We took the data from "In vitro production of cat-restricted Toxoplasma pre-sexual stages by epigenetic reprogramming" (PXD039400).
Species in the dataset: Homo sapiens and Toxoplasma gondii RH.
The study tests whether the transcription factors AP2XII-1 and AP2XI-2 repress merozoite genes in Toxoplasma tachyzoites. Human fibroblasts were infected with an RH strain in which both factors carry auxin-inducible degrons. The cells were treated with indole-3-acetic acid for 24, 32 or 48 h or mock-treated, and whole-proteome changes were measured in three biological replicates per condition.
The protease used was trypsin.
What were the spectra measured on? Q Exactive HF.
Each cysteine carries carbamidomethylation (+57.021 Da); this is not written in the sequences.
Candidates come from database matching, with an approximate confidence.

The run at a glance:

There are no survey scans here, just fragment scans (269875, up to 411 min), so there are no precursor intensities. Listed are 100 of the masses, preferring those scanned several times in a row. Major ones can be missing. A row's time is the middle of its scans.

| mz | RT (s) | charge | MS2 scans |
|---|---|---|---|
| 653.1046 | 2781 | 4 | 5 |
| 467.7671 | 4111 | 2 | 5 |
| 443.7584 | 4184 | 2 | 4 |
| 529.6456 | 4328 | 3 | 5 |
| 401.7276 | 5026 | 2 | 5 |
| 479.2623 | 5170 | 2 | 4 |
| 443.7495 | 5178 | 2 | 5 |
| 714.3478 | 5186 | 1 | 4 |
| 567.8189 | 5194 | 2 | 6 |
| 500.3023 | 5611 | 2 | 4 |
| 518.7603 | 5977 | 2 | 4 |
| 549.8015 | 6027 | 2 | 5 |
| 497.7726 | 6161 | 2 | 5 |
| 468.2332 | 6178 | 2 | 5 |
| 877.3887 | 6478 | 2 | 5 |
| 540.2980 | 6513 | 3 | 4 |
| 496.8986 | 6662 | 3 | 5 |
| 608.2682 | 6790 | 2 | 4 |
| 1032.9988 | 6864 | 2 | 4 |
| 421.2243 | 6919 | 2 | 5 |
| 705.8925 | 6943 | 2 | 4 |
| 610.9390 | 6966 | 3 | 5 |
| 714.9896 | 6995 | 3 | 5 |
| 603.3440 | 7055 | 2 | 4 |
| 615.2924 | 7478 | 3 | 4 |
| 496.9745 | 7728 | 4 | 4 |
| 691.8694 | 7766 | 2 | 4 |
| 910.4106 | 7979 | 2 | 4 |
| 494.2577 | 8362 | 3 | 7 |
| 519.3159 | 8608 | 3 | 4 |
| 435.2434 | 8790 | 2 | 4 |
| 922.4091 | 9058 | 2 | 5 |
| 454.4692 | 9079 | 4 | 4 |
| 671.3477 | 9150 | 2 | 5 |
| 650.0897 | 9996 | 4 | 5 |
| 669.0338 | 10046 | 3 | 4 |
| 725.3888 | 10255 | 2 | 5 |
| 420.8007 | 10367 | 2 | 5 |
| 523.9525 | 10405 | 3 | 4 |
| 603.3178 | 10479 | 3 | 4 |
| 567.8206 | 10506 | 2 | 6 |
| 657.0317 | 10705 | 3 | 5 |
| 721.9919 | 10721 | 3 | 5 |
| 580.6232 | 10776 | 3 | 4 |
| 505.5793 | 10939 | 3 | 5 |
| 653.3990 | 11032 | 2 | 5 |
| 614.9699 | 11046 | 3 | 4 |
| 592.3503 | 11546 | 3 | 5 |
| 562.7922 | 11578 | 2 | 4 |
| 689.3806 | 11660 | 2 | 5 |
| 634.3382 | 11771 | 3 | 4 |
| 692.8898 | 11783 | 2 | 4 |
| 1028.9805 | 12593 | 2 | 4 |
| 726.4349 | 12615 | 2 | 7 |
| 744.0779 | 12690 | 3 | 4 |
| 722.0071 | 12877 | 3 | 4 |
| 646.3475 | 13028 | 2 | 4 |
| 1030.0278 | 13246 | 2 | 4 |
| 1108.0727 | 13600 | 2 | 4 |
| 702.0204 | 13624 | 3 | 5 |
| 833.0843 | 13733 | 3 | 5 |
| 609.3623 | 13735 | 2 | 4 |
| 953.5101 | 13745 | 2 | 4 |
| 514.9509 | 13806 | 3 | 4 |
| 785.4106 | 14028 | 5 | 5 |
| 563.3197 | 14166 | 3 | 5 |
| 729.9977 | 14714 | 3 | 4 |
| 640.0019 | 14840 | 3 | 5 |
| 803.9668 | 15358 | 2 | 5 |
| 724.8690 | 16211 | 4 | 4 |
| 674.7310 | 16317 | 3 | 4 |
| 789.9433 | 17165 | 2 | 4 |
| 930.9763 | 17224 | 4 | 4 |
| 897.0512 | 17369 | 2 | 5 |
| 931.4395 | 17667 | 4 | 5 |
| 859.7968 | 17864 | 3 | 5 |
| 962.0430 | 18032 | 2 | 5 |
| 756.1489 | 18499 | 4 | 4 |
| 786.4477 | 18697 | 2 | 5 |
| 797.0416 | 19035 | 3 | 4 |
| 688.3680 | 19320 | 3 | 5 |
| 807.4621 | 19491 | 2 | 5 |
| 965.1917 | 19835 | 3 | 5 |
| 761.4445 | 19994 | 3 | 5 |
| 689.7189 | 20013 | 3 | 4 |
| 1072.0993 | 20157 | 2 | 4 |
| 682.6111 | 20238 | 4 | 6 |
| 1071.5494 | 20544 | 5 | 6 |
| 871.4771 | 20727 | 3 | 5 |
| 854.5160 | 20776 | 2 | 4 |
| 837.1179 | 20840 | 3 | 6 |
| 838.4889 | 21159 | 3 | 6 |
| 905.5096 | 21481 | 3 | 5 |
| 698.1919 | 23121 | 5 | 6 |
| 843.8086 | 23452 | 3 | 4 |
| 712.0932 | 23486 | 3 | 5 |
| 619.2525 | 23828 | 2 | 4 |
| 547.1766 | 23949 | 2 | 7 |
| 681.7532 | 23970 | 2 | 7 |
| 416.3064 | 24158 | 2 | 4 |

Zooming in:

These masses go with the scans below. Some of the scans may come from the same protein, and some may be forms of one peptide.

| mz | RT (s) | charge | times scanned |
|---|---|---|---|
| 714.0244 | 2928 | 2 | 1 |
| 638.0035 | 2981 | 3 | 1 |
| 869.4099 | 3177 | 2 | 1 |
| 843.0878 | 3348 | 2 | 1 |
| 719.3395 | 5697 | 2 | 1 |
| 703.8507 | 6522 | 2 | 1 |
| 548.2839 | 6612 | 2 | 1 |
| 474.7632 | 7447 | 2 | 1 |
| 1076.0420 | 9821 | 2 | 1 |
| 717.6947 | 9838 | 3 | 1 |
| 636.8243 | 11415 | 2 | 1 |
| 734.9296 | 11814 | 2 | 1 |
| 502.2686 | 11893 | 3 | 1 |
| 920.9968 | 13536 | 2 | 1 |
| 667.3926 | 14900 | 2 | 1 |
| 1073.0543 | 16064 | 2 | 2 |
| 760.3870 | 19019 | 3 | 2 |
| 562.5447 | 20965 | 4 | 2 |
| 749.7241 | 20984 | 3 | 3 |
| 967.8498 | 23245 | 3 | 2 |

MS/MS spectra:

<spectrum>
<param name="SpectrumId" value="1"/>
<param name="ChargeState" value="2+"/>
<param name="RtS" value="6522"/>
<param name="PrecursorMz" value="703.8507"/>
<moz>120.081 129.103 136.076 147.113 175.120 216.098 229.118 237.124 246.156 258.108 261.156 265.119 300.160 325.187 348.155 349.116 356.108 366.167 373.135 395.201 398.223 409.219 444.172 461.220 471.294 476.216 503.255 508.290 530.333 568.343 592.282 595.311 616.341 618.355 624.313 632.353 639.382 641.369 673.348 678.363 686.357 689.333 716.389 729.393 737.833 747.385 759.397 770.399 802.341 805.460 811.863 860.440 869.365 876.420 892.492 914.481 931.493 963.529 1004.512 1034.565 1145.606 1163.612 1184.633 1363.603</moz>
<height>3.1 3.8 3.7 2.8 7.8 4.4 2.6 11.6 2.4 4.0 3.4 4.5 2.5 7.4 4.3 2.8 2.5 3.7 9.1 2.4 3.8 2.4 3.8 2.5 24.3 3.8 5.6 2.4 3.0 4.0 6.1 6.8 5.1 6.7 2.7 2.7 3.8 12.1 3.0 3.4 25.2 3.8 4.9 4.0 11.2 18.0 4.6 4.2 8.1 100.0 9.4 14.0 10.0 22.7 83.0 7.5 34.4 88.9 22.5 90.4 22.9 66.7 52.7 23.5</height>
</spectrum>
Matches:
  NEEAASPISVFSR (0.99)
Source protein: Protoporphyrinogen oxidase (BN1205_020000, B9PIE2, Toxoplasma gondii)
Fragment matches: y1 (175.120), y3 (409.219), y4 (508.290), y7 (805.460), y8 (892.492), y9 (963.529), y10 (1034.565), y11 (1163.612), b3 (373.135), b4 (444.172), y11-H2O (1145.606), b3-NH3 (356.108), a2 (216.098), F immonium (120.081)

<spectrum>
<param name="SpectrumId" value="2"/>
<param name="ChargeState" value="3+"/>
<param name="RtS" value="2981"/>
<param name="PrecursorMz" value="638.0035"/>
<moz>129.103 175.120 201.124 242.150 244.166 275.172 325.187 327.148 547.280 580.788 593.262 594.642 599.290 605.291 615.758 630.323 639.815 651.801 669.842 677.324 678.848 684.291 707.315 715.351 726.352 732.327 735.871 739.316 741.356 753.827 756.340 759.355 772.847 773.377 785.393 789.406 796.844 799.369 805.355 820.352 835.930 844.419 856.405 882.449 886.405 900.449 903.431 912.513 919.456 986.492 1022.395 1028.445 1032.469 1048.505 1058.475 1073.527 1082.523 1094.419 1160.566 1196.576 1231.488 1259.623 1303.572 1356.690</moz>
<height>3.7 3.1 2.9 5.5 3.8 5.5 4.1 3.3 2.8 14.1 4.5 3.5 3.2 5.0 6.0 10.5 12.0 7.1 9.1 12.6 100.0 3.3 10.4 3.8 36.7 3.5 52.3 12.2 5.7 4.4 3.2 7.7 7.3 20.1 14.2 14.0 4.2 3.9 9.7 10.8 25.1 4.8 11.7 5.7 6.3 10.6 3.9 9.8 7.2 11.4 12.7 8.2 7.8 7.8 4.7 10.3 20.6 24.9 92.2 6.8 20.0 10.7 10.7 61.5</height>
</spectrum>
Matches:
  IQTVNPVSSGRPQTGDAGK (0.99)
Source protein: Uncharacterized protein (BN1205_081080, B9QER8, Toxoplasma gondii)
Fragment matches: y3 (275.172), y8 (773.377), y10 (986.492), y11 (1073.527), y12 (1160.566), y12^2+ (580.788), y13 (1259.623), y13^2+ (630.323), y14 (1356.690), y14^2+ (678.848), y15^2+ (735.871), y17^2+ (835.930), b2 (242.150), y1-H2O (129.103), y14-H2O^2+ (669.842), b3-H2O (325.187), int(TV) (201.124)

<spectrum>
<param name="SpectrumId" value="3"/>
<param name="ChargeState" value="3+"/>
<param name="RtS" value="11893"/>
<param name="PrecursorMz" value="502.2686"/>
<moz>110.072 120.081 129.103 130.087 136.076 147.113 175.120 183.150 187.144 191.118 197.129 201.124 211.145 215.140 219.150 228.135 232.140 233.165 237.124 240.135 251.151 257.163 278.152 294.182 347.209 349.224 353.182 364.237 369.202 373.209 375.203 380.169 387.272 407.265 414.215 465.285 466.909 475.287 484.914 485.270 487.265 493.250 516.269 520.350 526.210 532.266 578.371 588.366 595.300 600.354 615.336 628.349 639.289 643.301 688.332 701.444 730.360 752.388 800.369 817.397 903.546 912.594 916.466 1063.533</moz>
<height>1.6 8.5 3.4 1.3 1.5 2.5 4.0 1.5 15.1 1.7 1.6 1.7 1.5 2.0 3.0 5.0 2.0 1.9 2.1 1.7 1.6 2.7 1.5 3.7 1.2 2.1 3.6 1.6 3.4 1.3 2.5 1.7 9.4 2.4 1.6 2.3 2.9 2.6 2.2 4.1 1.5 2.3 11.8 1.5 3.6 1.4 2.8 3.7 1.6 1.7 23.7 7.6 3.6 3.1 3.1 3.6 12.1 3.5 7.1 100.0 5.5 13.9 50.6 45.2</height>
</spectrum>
Matches:
  TLGGIFVSDVFHGR (0.99)
Source protein: Protoporphyrinogen oxidase (BN1205_020000, B9PIE2, Toxoplasma gondii)
Fragment matches: y1 (175.120), y2 (232.140), y3 (369.202), y4 (516.269), y5 (615.336), y6 (730.360), y7 (817.397), y8 (916.466), y9 (1063.533), y9^2+ (532.266), b2 (215.140), y7-NH3 (800.369), b2-H2O (197.129), a2 (187.144), int(LGG) (228.135), int(GGIF) (375.203), H immonium (110.072), F immonium (120.081)

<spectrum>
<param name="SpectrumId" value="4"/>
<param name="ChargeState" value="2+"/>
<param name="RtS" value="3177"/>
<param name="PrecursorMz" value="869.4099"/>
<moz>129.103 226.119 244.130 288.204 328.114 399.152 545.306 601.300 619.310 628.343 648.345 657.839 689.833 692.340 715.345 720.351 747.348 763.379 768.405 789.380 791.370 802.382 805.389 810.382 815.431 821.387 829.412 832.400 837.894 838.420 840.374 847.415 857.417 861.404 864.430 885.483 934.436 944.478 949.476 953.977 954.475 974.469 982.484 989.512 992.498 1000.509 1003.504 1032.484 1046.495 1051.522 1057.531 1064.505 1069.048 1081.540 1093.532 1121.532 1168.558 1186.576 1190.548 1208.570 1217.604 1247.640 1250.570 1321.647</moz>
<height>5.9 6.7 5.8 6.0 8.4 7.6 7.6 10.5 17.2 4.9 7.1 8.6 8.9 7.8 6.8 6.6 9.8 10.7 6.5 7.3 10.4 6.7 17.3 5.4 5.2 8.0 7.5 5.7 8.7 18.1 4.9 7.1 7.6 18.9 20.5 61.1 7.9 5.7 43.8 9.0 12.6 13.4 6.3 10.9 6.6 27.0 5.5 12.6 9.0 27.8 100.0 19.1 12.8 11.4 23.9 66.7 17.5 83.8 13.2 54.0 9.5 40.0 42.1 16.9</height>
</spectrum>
Matches:
  ESEALDTQTDTTIEGK (0.90)
Source protein: Protoporphyrinogen oxidase (BN1205_020000, B9PIE2, Toxoplasma gondii)
Fragment matches: y6 (648.345), y7 (763.379), y8 (864.430), y9 (992.498), y10 (1093.532), y11 (1208.570), y12 (1321.647), y1-H2O (129.103), y8-NH3 (847.415), y9-H2O (974.469), y11-H2O (1190.548), b3-H2O (328.114), b4-H2O (399.152)

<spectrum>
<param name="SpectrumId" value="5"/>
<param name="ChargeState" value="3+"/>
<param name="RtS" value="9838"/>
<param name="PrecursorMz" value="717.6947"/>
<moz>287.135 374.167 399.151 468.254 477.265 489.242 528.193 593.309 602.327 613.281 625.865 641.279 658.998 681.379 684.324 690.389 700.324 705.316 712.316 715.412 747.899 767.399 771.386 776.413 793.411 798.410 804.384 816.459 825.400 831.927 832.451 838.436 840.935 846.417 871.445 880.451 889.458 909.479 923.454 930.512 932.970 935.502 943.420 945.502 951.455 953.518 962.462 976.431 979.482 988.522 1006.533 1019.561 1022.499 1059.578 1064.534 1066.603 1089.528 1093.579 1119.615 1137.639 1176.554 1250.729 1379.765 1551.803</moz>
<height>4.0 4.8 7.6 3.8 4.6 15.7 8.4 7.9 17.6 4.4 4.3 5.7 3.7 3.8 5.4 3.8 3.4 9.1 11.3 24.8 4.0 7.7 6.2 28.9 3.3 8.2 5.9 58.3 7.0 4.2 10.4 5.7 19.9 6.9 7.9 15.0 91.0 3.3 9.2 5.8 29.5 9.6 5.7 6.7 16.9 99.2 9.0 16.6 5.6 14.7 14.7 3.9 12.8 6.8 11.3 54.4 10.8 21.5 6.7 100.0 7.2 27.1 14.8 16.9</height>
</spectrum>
Matches:
  SAQSPEGDEIALHTLLGAGER (0.99)
Source protein: SAG-related sequence SRS19C (TGRH88_009850, A0A7J6KDF9, Toxoplasma gondii)
Fragment matches: y5 (489.242), y6 (602.327), y7 (715.412), y8 (816.459), y9 (953.518), y9^2+ (477.265), y10 (1066.603), y11 (1137.639), y12 (1250.729), y12^2+ (625.865), y13 (1379.765), y13^2+ (690.389), y14^2+ (747.899), y15 (1551.803), y15^2+ (776.413), y16^2+ (840.935), y17^2+ (889.458), y18^2+ (932.970), b3 (287.135), b4 (374.167), b16^2+ (831.927), y9-H2O (935.502), y9-H2O^2+ (468.254), y13-H2O^2+ (681.379), y15-H2O^2+ (767.399), y17-H2O^2+ (880.451), int(PEGD) (399.151), int(PEGDE) (528.193), int(PEGDEI) (641.279)

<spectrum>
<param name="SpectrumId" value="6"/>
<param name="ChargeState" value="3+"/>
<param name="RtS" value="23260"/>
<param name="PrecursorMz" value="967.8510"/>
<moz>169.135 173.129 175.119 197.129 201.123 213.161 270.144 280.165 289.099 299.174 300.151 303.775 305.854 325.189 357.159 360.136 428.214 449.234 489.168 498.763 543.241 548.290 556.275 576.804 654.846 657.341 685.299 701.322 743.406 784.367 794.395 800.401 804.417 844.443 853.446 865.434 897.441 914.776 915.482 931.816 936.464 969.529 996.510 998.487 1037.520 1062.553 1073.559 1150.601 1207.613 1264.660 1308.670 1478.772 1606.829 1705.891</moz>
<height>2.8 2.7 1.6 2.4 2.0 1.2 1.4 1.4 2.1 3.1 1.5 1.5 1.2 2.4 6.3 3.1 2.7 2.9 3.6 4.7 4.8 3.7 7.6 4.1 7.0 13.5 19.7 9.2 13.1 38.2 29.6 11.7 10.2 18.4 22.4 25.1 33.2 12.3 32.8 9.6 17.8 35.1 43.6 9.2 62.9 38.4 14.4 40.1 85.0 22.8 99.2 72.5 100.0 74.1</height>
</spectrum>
Matches:
  TVPVCQAEVLVVGAGLTGLTAAHTFFSR (0.90)
Source protein: Protoporphyrinogen oxidase (BN1205_020000, B9PIE2, Toxoplasma gondii)
Fragment matches: y1 (175.119), y5 (657.341), y6 (794.395), y7 (865.434), y8 (936.464), y9 (1037.520), y10 (1150.601), y11 (1207.613), y12 (1308.670), y12^2+ (654.846), y14 (1478.772), y16 (1606.829), y17 (1705.891), y17^2+ (853.446), b2 (201.123), y17-H2O^2+ (844.443), b3-H2O (280.165), a2 (173.129), int(VP-CO) (169.135), int(VP) (197.129), int(VL) (213.161), int(CQ) (289.099), int(GAGL) (299.174), int(PVC) (357.159), int(CQA) (360.136), int(QAEV) (428.214), int(PVCQAE) (685.299)

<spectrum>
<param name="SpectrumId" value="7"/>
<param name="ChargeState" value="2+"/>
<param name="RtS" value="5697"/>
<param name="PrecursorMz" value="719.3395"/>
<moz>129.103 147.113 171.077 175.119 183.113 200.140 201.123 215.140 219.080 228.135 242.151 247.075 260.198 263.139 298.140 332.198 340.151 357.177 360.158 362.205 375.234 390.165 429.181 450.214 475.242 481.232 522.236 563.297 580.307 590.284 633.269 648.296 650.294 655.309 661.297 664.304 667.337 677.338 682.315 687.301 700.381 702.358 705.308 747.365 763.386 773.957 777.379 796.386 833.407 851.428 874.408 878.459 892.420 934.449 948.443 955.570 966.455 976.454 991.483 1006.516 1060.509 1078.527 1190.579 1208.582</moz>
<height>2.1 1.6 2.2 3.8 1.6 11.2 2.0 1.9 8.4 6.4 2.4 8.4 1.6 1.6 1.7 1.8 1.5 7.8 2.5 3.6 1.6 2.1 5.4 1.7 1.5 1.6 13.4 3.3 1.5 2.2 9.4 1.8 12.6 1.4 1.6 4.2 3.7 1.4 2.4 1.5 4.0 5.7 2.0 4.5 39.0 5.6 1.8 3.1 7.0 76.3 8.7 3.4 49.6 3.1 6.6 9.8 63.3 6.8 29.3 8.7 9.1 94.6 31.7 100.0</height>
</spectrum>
Matches:
  DMLSVELQCSGAK (0.99)
Source protein: SAG-related sequence SRS19C (TGRH88_009850, A0A7J6KDF9, Toxoplasma gondii)
Fragment matches: y1 (147.113), y4 (362.205), y5 (522.236), y6 (650.294), y7 (763.386), y8 (892.420), y9 (991.483), y10 (1078.527), b2 (247.075), b3 (360.158), y1-H2O (129.103), y2-H2O (200.140), y2-NH3 (201.123), y6-NH3 (633.269), y8-H2O (874.408), y10-H2O (1060.509), b4-H2O (429.181), a2 (219.080), int(LQ) (242.151)
Apparently also in the isolation window: NIEIDSPYEISR (2+), giving y1 (175.119), b2 (228.135), b3 (357.177), y3 (375.234), y7 (851.428), y8 (966.455), y10 (1208.582)

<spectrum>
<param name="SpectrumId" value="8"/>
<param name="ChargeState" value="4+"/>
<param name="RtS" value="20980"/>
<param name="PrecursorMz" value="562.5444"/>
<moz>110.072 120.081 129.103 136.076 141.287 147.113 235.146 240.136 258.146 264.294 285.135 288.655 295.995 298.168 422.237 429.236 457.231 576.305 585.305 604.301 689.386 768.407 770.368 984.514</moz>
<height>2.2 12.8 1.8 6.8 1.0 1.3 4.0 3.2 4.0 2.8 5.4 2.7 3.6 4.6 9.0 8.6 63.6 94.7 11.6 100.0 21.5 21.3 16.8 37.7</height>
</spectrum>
Matches:
  RWNFIYVFHTLGQYFQK (0.90)
Source protein: Transmembrane glycoprotein NMB (GPNMB, Q14956, Homo sapiens)
Fragment matches: y1 (147.113), y3 (422.237), y4 (585.305), y8 (984.514), b3 (457.231), b4 (604.301), y1-H2O (129.103), y2-NH3 (258.146), a3 (429.236), a4 (576.305), int(FH) (285.135), H immonium (110.072), F immonium (120.081), Y immonium (136.076)

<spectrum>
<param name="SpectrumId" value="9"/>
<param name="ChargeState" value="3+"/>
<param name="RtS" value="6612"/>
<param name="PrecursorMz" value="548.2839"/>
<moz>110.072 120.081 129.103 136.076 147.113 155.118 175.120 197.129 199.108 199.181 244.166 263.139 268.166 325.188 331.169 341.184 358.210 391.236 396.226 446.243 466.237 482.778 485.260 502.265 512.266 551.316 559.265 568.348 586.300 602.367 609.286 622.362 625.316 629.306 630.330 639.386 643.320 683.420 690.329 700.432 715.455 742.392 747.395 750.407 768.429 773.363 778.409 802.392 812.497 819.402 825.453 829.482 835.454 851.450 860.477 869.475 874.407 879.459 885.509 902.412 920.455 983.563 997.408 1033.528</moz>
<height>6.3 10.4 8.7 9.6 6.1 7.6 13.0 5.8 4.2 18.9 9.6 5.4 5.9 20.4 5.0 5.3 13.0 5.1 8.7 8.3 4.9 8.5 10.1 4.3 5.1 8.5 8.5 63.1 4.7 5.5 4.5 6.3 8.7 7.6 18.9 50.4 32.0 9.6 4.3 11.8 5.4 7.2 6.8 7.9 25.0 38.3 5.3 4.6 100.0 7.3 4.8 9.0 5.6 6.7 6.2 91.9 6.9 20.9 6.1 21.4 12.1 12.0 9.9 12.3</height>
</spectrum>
Matches: unidentified

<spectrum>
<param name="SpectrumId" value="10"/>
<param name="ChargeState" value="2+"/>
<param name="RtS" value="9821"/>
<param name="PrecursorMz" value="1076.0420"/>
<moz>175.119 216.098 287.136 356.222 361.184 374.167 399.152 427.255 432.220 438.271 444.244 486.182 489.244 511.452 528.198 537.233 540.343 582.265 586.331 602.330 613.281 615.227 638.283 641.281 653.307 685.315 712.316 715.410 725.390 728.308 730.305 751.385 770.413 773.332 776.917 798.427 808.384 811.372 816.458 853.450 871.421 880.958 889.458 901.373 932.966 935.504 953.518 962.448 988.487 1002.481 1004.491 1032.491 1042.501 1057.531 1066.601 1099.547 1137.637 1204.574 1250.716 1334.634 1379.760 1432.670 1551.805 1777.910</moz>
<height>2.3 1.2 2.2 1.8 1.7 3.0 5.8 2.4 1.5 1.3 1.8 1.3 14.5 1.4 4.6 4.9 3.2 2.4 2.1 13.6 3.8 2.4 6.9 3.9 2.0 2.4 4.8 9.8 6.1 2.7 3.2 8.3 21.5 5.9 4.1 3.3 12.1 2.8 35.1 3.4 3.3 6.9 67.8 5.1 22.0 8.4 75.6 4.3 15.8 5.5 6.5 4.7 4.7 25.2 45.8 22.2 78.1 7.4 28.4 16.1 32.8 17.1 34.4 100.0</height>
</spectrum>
The same neutral mass as scan 5, at another charge and at about the same time. Shared peaks include scan 5's y9, y10, y11, y12, y13, y15, y17^2+ and y18^2+.
Matches:
  SAQSPEGDEIALHTLLGAGER (0.99)
Source protein: SAG-related sequence SRS19C (TGRH88_009850, A0A7J6KDF9, Toxoplasma gondii)
Fragment matches: y1 (175.119), y3 (361.184), y4 (432.220), y5 (489.244), y6 (602.330), y7 (715.410), y8 (816.458), y9 (953.518), y10 (1066.601), y11 (1137.637), y12 (1250.716), y13 (1379.760), y15 (1551.805), y17 (1777.910), y17^2+ (889.458), y18^2+ (932.966), b3 (287.136), b4 (374.167), y9-H2O (935.504), y19-NH3^2+ (988.487), int(QS) (216.098), int(PEGD) (399.152), int(EIAL) (427.255), int(PEGDE) (528.198), int(PEGDEI) (641.281)

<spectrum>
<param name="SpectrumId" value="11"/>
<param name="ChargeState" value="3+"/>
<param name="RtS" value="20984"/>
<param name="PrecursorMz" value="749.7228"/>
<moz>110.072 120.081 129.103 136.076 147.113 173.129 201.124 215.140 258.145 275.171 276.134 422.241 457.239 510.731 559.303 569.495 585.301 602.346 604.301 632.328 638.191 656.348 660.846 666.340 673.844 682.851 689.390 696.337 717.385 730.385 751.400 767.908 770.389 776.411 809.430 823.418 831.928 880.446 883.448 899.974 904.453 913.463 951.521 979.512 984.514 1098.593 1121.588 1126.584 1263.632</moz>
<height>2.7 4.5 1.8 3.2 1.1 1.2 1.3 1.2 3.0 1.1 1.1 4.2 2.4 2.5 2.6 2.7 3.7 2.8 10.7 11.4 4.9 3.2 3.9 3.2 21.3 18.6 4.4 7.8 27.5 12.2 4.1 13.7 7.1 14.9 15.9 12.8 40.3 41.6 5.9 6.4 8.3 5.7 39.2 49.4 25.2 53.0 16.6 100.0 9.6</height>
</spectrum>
The same neutral mass as scan 8, at another charge and at about the same time. Recurring here: that scan's b3, b4, y1, y3, y4 and y8.
Matches:
  RWNFIYVFHTLGQYFQK (0.99)
Source protein: Transmembrane glycoprotein NMB (GPNMB, Q14956, Homo sapiens)
Fragment matches: y1 (147.113), y2 (275.171), y3 (422.241), y4 (585.301), y6 (770.389), y8 (984.514), y9 (1121.588), b3 (457.239), b4 (604.301), b5 (717.385), b6 (880.446), b7 (979.512), b8 (1126.584), b9 (1263.632), b9^2+ (632.328), b10^2+ (682.851), b12^2+ (767.908), b13^2+ (831.928), b14^2+ (913.463), y1-H2O (129.103), y2-NH3 (258.145), y5-NH3 (696.337), b10-H2O^2+ (673.844), b11-H2O^2+ (730.385), b13-NH3^2+ (823.418), b14-H2O^2+ (904.453), a5 (689.390), a7 (951.521), a8 (1098.593), int(TL) (215.140), int(FQ) (276.134), H immonium (110.072), F immonium (120.081), Y immonium (136.076)

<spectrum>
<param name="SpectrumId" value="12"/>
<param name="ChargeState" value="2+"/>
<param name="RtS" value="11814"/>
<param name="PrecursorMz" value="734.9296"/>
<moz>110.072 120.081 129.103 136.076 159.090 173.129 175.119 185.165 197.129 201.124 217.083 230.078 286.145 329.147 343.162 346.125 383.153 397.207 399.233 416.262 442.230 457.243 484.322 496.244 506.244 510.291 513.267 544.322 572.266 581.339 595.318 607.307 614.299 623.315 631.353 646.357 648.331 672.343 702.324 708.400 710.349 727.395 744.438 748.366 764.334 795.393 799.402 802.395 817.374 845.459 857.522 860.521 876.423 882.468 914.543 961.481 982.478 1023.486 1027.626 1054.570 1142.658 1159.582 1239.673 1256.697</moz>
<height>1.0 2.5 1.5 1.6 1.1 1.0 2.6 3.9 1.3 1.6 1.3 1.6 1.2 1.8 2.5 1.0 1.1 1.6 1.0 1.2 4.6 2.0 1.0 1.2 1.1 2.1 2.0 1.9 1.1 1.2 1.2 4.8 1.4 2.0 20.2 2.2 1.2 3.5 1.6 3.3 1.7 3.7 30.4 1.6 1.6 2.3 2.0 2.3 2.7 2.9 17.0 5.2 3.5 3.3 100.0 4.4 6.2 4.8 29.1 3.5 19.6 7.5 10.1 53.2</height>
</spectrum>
Matches:
  LVNDLGLLSQLQR (0.99)
Source protein: Protoporphyrinogen oxidase (BN1205_020000, B9PIE2, Toxoplasma gondii)
Fragment matches: y1 (175.119), y3 (416.262), y4 (544.322), y5 (631.353), y6 (744.438), y7 (857.522), y8 (914.543), y9 (1027.626), y10 (1142.658), y11 (1256.697), b4 (442.230), y3-NH3 (399.233), y11-NH3 (1239.673), b7-NH3 (708.400), a2 (185.165), int(LS-CO) (173.129), int(LS) (201.124), int(ND) (230.078), int(VND) (329.147), int(NDL) (343.162), int(SQLQ) (457.243)

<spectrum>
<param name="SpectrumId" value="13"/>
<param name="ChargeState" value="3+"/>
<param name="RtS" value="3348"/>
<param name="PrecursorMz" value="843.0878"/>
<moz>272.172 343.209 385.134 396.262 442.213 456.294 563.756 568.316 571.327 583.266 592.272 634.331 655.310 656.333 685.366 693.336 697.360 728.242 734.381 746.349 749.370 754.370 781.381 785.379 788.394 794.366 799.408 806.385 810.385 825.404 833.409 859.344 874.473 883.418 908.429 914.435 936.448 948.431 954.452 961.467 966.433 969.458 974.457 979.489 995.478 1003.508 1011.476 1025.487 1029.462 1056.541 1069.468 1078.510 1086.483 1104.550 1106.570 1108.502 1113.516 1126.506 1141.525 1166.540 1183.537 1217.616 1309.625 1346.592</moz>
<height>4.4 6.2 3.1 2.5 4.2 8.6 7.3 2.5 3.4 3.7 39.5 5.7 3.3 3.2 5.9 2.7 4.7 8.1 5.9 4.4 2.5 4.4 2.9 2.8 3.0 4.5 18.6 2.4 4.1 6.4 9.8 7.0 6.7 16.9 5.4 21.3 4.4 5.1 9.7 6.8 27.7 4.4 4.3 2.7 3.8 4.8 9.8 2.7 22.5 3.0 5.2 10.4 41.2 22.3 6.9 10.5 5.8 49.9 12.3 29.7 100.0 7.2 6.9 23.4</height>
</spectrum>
Matches:
  GGAETSSRPPGGSPAITESEQAAVAAK via the M+1 peak (0.90)
Source protein: Uncharacterized protein (BN1205_081080, B9QER8, Toxoplasma gondii)
Fragment matches: y9 (874.473), y10 (1003.508), y11 (1104.550), y12 (1217.616), y23^2+ (1106.570), b8 (746.349), b13 (1141.525), b15 (1309.625), b15^2+ (655.310), y17-NH3^2+ (785.379), y18-H2O^2+ (833.409), b22-H2O^2+ (1025.487)

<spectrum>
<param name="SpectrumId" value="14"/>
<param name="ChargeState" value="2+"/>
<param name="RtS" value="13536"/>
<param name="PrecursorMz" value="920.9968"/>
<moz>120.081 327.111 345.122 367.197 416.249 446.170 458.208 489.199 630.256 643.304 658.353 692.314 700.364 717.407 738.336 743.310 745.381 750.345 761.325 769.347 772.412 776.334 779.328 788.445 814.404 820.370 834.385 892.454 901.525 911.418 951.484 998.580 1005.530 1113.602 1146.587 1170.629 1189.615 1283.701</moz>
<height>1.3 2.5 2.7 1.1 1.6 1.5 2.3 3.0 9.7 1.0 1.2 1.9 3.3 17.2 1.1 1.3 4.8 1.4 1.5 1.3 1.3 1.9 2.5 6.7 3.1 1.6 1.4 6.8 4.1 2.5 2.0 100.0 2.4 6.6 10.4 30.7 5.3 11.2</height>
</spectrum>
Matches:
  VIPSCLGDPLAPFVAQR via the M+1 peak (0.99)
Source protein: Uncharacterized protein (BN1205_081080, B9QER8, Toxoplasma gondii)
Fragment matches: y6 (717.407), y7 (788.445), y8 (901.525), y9 (998.580), y10 (1113.602), y11 (1170.629), y12 (1283.701), y15^2+ (814.404), y6-NH3 (700.364), int(PSC-H2O) (327.111), int(PSC) (345.122), int(CLGD) (446.170), int(IPSC) (458.208), int(PSCLGD) (630.256), F immonium (120.081)

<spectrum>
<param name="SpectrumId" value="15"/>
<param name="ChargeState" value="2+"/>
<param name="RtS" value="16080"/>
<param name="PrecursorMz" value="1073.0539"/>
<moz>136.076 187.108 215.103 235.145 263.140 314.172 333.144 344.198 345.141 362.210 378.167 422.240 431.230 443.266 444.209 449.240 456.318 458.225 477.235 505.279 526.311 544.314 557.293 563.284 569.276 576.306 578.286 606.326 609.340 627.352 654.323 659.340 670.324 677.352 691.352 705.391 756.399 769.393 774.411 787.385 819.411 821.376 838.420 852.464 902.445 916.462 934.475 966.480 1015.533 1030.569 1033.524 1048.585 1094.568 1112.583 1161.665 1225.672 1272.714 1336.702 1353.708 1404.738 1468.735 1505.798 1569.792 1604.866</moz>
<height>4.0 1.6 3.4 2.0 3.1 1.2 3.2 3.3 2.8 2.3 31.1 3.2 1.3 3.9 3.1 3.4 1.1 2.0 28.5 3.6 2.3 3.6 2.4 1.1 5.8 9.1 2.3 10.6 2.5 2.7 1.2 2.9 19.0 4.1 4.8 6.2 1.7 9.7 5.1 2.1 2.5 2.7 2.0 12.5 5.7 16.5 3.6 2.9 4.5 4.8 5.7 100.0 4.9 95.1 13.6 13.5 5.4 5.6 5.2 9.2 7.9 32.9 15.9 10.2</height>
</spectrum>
Matches:
  DVYVVTDQIPVFVTM(+15.99)FQK (0.99)
Source protein: Transmembrane glycoprotein NMB (GPNMB, Q14956, Homo sapiens)
Fragment matches: y3 (422.240), y4 (569.276), y5 (670.324), y6 (769.393), y7 (916.462), y8 (1015.533), y9 (1112.583), y10 (1225.672), y13 (1569.792), b2 (215.103), b3 (378.167), b4 (477.235), b5 (576.306), b6 (677.352), b9 (1033.524), y4-CH4SO (505.279), y5-CH4SO (606.326), y6-CH4SO (705.391), y7-CH4SO (852.464), y9-CH4SO (1048.585), y9-H2O (1094.568), y10-CH4SO (1161.665), y11-NH3 (1336.702), y13-CH4SO (1505.798), y14-CH4SO (1604.866), b6-H2O (659.340), a2 (187.108), a4 (449.240), int(VY-CO) (235.145), int(VY) (263.140), int(PVF) (344.198), int(TDQ) (345.141), int(VYV) (362.210), int(PVFV) (443.266), int(VTDQ) (444.209), int(TDQI) (458.225), int(PVFVT) (544.314), int(PVFVTM(+15.99)) (691.352), Y immonium (136.076)

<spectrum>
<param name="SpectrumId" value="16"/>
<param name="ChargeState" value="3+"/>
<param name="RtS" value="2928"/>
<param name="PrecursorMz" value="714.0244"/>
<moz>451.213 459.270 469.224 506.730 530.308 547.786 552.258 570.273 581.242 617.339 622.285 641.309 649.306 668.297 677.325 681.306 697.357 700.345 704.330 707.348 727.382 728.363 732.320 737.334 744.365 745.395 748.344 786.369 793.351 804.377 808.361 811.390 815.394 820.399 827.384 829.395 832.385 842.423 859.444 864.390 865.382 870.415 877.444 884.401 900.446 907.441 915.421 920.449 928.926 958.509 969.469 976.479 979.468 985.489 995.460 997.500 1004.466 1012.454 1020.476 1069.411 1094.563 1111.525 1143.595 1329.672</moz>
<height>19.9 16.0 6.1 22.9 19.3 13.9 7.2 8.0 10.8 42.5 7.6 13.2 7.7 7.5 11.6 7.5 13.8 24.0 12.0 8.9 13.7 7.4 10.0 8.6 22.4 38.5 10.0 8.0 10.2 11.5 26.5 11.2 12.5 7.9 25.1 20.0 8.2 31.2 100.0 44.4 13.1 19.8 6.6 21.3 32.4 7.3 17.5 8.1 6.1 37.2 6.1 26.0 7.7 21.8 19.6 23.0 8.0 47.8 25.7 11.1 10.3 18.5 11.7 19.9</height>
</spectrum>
Matches:
  AVPAYHTAGEGQVNQSAGVQR (0.90)
Source protein: Uncharacterized protein (BN1205_081080, B9QER8, Toxoplasma gondii)
Fragment matches: y4 (459.270), y5 (530.308), y6 (617.339), y7 (745.395), y8 (859.444), y9 (958.509), y11 (1143.595), y13 (1329.672), y19^2+ (985.489), b13^2+ (641.309), y7-H2O (727.382), y7-NH3 (728.363), y8-NH3 (842.423), y16-NH3^2+ (811.390), y19-H2O^2+ (976.479), b10-H2O (979.468), b17-H2O^2+ (832.385), int(PAYH) (469.224), int(PAYHT) (570.273)

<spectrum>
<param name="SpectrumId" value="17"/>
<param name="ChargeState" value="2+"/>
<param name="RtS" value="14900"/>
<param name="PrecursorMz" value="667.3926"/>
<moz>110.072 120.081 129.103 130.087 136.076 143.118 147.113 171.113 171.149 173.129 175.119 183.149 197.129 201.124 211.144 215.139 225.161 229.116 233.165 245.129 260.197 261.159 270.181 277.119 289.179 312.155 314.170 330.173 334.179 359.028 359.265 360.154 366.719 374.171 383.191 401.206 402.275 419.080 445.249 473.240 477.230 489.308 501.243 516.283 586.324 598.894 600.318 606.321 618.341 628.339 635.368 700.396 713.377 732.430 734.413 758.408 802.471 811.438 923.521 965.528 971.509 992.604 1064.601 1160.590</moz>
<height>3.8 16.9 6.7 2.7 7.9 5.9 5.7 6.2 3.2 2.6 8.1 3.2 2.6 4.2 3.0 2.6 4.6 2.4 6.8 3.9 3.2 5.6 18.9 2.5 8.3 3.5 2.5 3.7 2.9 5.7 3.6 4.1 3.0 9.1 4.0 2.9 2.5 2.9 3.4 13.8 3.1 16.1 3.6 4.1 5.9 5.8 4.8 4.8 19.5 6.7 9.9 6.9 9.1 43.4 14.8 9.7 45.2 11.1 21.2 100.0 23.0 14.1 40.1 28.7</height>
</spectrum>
Matches:
  GLVVYALESLAAK (0.99)
Source protein: Protoporphyrinogen oxidase (BN1205_020000, B9PIE2, Toxoplasma gondii)
Fragment matches: y1 (147.113), y4 (402.275), y5 (489.308), y6 (618.341), y8 (802.471), y9 (965.528), y10 (1064.601), b2 (171.113), b3 (270.181), y1-H2O (129.103), y1-NH3 (130.087), y2-NH3 (201.124), a2 (143.118), int(ALE) (314.170), int(VYA) (334.179), int(ALES) (401.206), Y immonium (136.076)

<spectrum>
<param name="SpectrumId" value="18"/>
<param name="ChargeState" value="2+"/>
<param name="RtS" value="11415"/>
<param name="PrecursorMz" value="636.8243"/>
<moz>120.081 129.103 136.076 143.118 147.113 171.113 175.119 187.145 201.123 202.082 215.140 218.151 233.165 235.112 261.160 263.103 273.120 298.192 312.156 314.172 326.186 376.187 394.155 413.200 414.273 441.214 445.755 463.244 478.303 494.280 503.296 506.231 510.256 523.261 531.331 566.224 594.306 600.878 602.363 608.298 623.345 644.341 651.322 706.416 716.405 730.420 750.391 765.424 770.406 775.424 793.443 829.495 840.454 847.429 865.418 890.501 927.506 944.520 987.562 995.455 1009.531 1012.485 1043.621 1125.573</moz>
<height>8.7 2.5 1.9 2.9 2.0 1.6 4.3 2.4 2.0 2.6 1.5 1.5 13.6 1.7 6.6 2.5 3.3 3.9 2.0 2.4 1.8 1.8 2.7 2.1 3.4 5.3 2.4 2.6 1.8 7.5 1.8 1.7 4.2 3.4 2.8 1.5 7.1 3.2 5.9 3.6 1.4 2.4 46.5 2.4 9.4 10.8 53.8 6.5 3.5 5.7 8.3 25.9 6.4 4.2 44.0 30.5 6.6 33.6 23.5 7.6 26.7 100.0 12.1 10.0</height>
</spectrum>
Matches:
  FLFDVGANSFR (0.99)
Source protein: Protoporphyrinogen oxidase (BN1205_020000, B9PIE2, Toxoplasma gondii)
Fragment matches: y1 (175.119), y5 (594.306), y6 (651.322), y8 (865.418), y9 (1012.485), y10 (1125.573), b2 (261.160), b4 (523.261), b7 (750.391), y4-NH3 (506.231), y9-NH3 (995.455), a2 (233.165), int(NS) (202.082), int(FD) (263.103), int(ANS) (273.120), int(LFD) (376.187), F immonium (120.081)
Apparently also in the isolation window: GIDPPSLDLFAK (2+), giving y1 (147.113), b2 (171.113), y2 (218.151), y4 (478.303), y6 (706.416), y7 (793.443), y8 (890.501)

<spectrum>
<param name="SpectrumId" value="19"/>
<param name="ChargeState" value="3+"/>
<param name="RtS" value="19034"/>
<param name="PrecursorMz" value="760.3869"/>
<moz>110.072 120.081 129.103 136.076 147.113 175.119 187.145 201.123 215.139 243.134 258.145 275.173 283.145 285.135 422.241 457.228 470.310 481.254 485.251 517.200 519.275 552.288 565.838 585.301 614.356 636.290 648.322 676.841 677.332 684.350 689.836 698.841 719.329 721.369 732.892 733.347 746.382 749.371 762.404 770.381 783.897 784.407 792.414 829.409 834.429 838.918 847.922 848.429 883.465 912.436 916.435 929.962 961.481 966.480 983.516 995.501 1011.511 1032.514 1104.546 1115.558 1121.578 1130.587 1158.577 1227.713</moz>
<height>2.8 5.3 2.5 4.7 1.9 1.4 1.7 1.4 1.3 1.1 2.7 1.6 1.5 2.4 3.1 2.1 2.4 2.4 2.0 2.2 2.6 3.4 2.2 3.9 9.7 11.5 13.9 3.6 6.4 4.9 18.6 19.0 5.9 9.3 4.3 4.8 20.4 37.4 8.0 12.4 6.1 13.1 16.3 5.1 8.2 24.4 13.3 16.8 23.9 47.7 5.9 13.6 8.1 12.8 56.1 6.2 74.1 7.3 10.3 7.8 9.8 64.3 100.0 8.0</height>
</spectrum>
Relative to scan 8, the neutral mass is about 31.99 Da heavier. The peaks in common include scan 8's y1, y3 and y4. Moved by the same mass: scan 8's b4 to 636.290.
Matches:
  RW(+31.99)NFIYVFHTLGQYFQK (0.75)
  none of these (0.25)
Source protein: Transmembrane glycoprotein NMB (GPNMB, Q14956, Homo sapiens), if the peptide is right
Fragment matches: y1 (147.113), y2 (275.173), y3 (422.241), y4 (585.301), y6 (770.381), y7 (883.465), y9 (1121.578), y11^2+ (684.350), b4 (636.290), b5 (749.371), b6 (912.436), b7 (1011.511), b8 (1158.577), b9^2+ (648.322), b10^2+ (698.841), b12^2+ (783.897), b13^2+ (847.922), y1-H2O (129.103), y2-NH3 (258.145), y9-NH3 (1104.546), y9-H2O^2+ (552.288), b10-H2O^2+ (689.836), b11-H2O^2+ (746.382), b13-H2O^2+ (838.918), a7 (983.516), int(TL-CO) (187.145), int(TL) (215.139), int(FH) (285.135), int(VFHT) (485.251), H immonium (110.072), F immonium (120.081), Y immonium (136.076), b13^2+ M+1 (848.429)

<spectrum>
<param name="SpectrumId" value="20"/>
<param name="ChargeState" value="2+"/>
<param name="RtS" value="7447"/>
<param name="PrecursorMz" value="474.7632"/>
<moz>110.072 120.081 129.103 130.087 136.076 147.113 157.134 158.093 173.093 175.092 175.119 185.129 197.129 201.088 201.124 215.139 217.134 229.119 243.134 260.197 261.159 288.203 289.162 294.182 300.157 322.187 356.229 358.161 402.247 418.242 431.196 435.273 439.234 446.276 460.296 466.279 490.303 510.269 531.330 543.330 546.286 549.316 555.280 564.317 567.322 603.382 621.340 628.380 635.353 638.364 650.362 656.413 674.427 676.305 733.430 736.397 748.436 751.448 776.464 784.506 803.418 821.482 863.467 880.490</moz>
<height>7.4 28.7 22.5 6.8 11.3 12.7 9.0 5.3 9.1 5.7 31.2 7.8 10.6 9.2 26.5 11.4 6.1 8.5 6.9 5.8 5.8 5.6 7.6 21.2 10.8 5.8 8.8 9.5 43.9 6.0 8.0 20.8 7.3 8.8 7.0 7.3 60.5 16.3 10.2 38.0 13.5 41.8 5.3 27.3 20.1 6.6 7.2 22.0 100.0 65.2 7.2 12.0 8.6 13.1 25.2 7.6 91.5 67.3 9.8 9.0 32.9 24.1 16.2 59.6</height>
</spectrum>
Matches:
  AEIAELFR (0.99)
Source protein: Protoporphyrinogen oxidase (BN1205_020000, B9PIE2, Toxoplasma gondii)
Fragment matches: y1 (175.119), y2 (322.187), y3 (435.273), y4 (564.317), y5 (635.353), y6 (748.436), b2 (201.088), y1-NH3 (158.093), y3-NH3 (418.242), a2 (173.093), F immonium (120.081)
Apparently also in the isolation window: MALDIEIATYRK (3+), giving y1 (147.113), b4 (431.196), y3 (466.279), y5 (638.364), y6 (751.448), y7 (880.490)

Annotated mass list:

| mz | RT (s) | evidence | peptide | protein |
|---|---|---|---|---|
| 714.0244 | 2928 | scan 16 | AVPAYHTAGEGQVNQSAGVQR | Uncharacterized protein (B9QER8) |
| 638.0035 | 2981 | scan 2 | IQTVNPVSSGRPQTGDAGK | Uncharacterized protein (B9QER8) |
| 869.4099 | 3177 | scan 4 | ESEALDTQTDTTIEGK | Protoporphyrinogen oxidase (B9PIE2) |
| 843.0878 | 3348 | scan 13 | GGAETSSRPPGGSPAITESEQAAVAAK via the M+1 peak | Uncharacterized protein (B9QER8) |
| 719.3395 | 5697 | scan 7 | DMLSVELQCSGAK | SAG-related sequence SRS19C (A0A7J6KDF9) |
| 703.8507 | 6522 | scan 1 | NEEAASPISVFSR | Protoporphyrinogen oxidase (B9PIE2) |
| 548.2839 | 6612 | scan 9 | unlabelled | - |
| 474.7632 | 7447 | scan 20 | AEIAELFR | Protoporphyrinogen oxidase (B9PIE2) |
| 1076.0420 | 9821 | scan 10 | SAQSPEGDEIALHTLLGAGER | SAG-related sequence SRS19C (A0A7J6KDF9) |
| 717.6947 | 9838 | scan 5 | SAQSPEGDEIALHTLLGAGER | SAG-related sequence SRS19C (A0A7J6KDF9) |
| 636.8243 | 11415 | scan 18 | FLFDVGANSFR | Protoporphyrinogen oxidase (B9PIE2) |
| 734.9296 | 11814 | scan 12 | LVNDLGLLSQLQR | Protoporphyrinogen oxidase (B9PIE2) |
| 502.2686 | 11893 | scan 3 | TLGGIFVSDVFHGR | Protoporphyrinogen oxidase (B9PIE2) |
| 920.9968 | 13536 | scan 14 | VIPSCLGDPLAPFVAQR via the M+1 peak | Uncharacterized protein (B9QER8) |
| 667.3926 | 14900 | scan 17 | GLVVYALESLAAK | Protoporphyrinogen oxidase (B9PIE2) |
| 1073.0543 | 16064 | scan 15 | DVYVVTDQIPVFVTM(+15.99)FQK | GPNMB |
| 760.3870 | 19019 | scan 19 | RW(+31.99)NFIYVFHTLGQYFQK (uncertain) | GPNMB, if the peptide is right |
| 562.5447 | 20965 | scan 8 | RWNFIYVFHTLGQYFQK | GPNMB |
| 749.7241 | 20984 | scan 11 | RWNFIYVFHTLGQYFQK | GPNMB |
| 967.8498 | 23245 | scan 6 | TVPVCQAEVLVVGAGLTGLTAAHTFFSR | Protoporphyrinogen oxidase (B9PIE2) |

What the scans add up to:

- Scans 1, 3, 4, 6, 12, 17, 18 and 20: 8 peptides of Protoporphyrinogen oxidase (BN1205_020000, B9PIE2, Toxoplasma gondii). These scans cover residues 106-133, 234-244, 252-264, 360-372, 431-443, 822-835, 956-963 and 966-981 of its 1028 residues.
- Scans 2, 13, 14 and 16: 4 peptides of Uncharacterized protein (BN1205_081080, B9QER8, Toxoplasma gondii). These scans cover residues 51-77 and 280-336 of its 459 residues.
- Scans 5, 7 and 10: 2 peptides of SAG-related sequence SRS19C (TGRH88_009850, A0A7J6KDF9, Toxoplasma gondii). These scans cover residues 94-106 and 140-160 of its 396 residues.
- Scans 8, 11 and 15: 2 peptides of Transmembrane glycoprotein NMB (GPNMB, Q14956, Homo sapiens). These scans cover residues 170-186 and 228-245 of its 572 residues. Scan 19 may belong here too.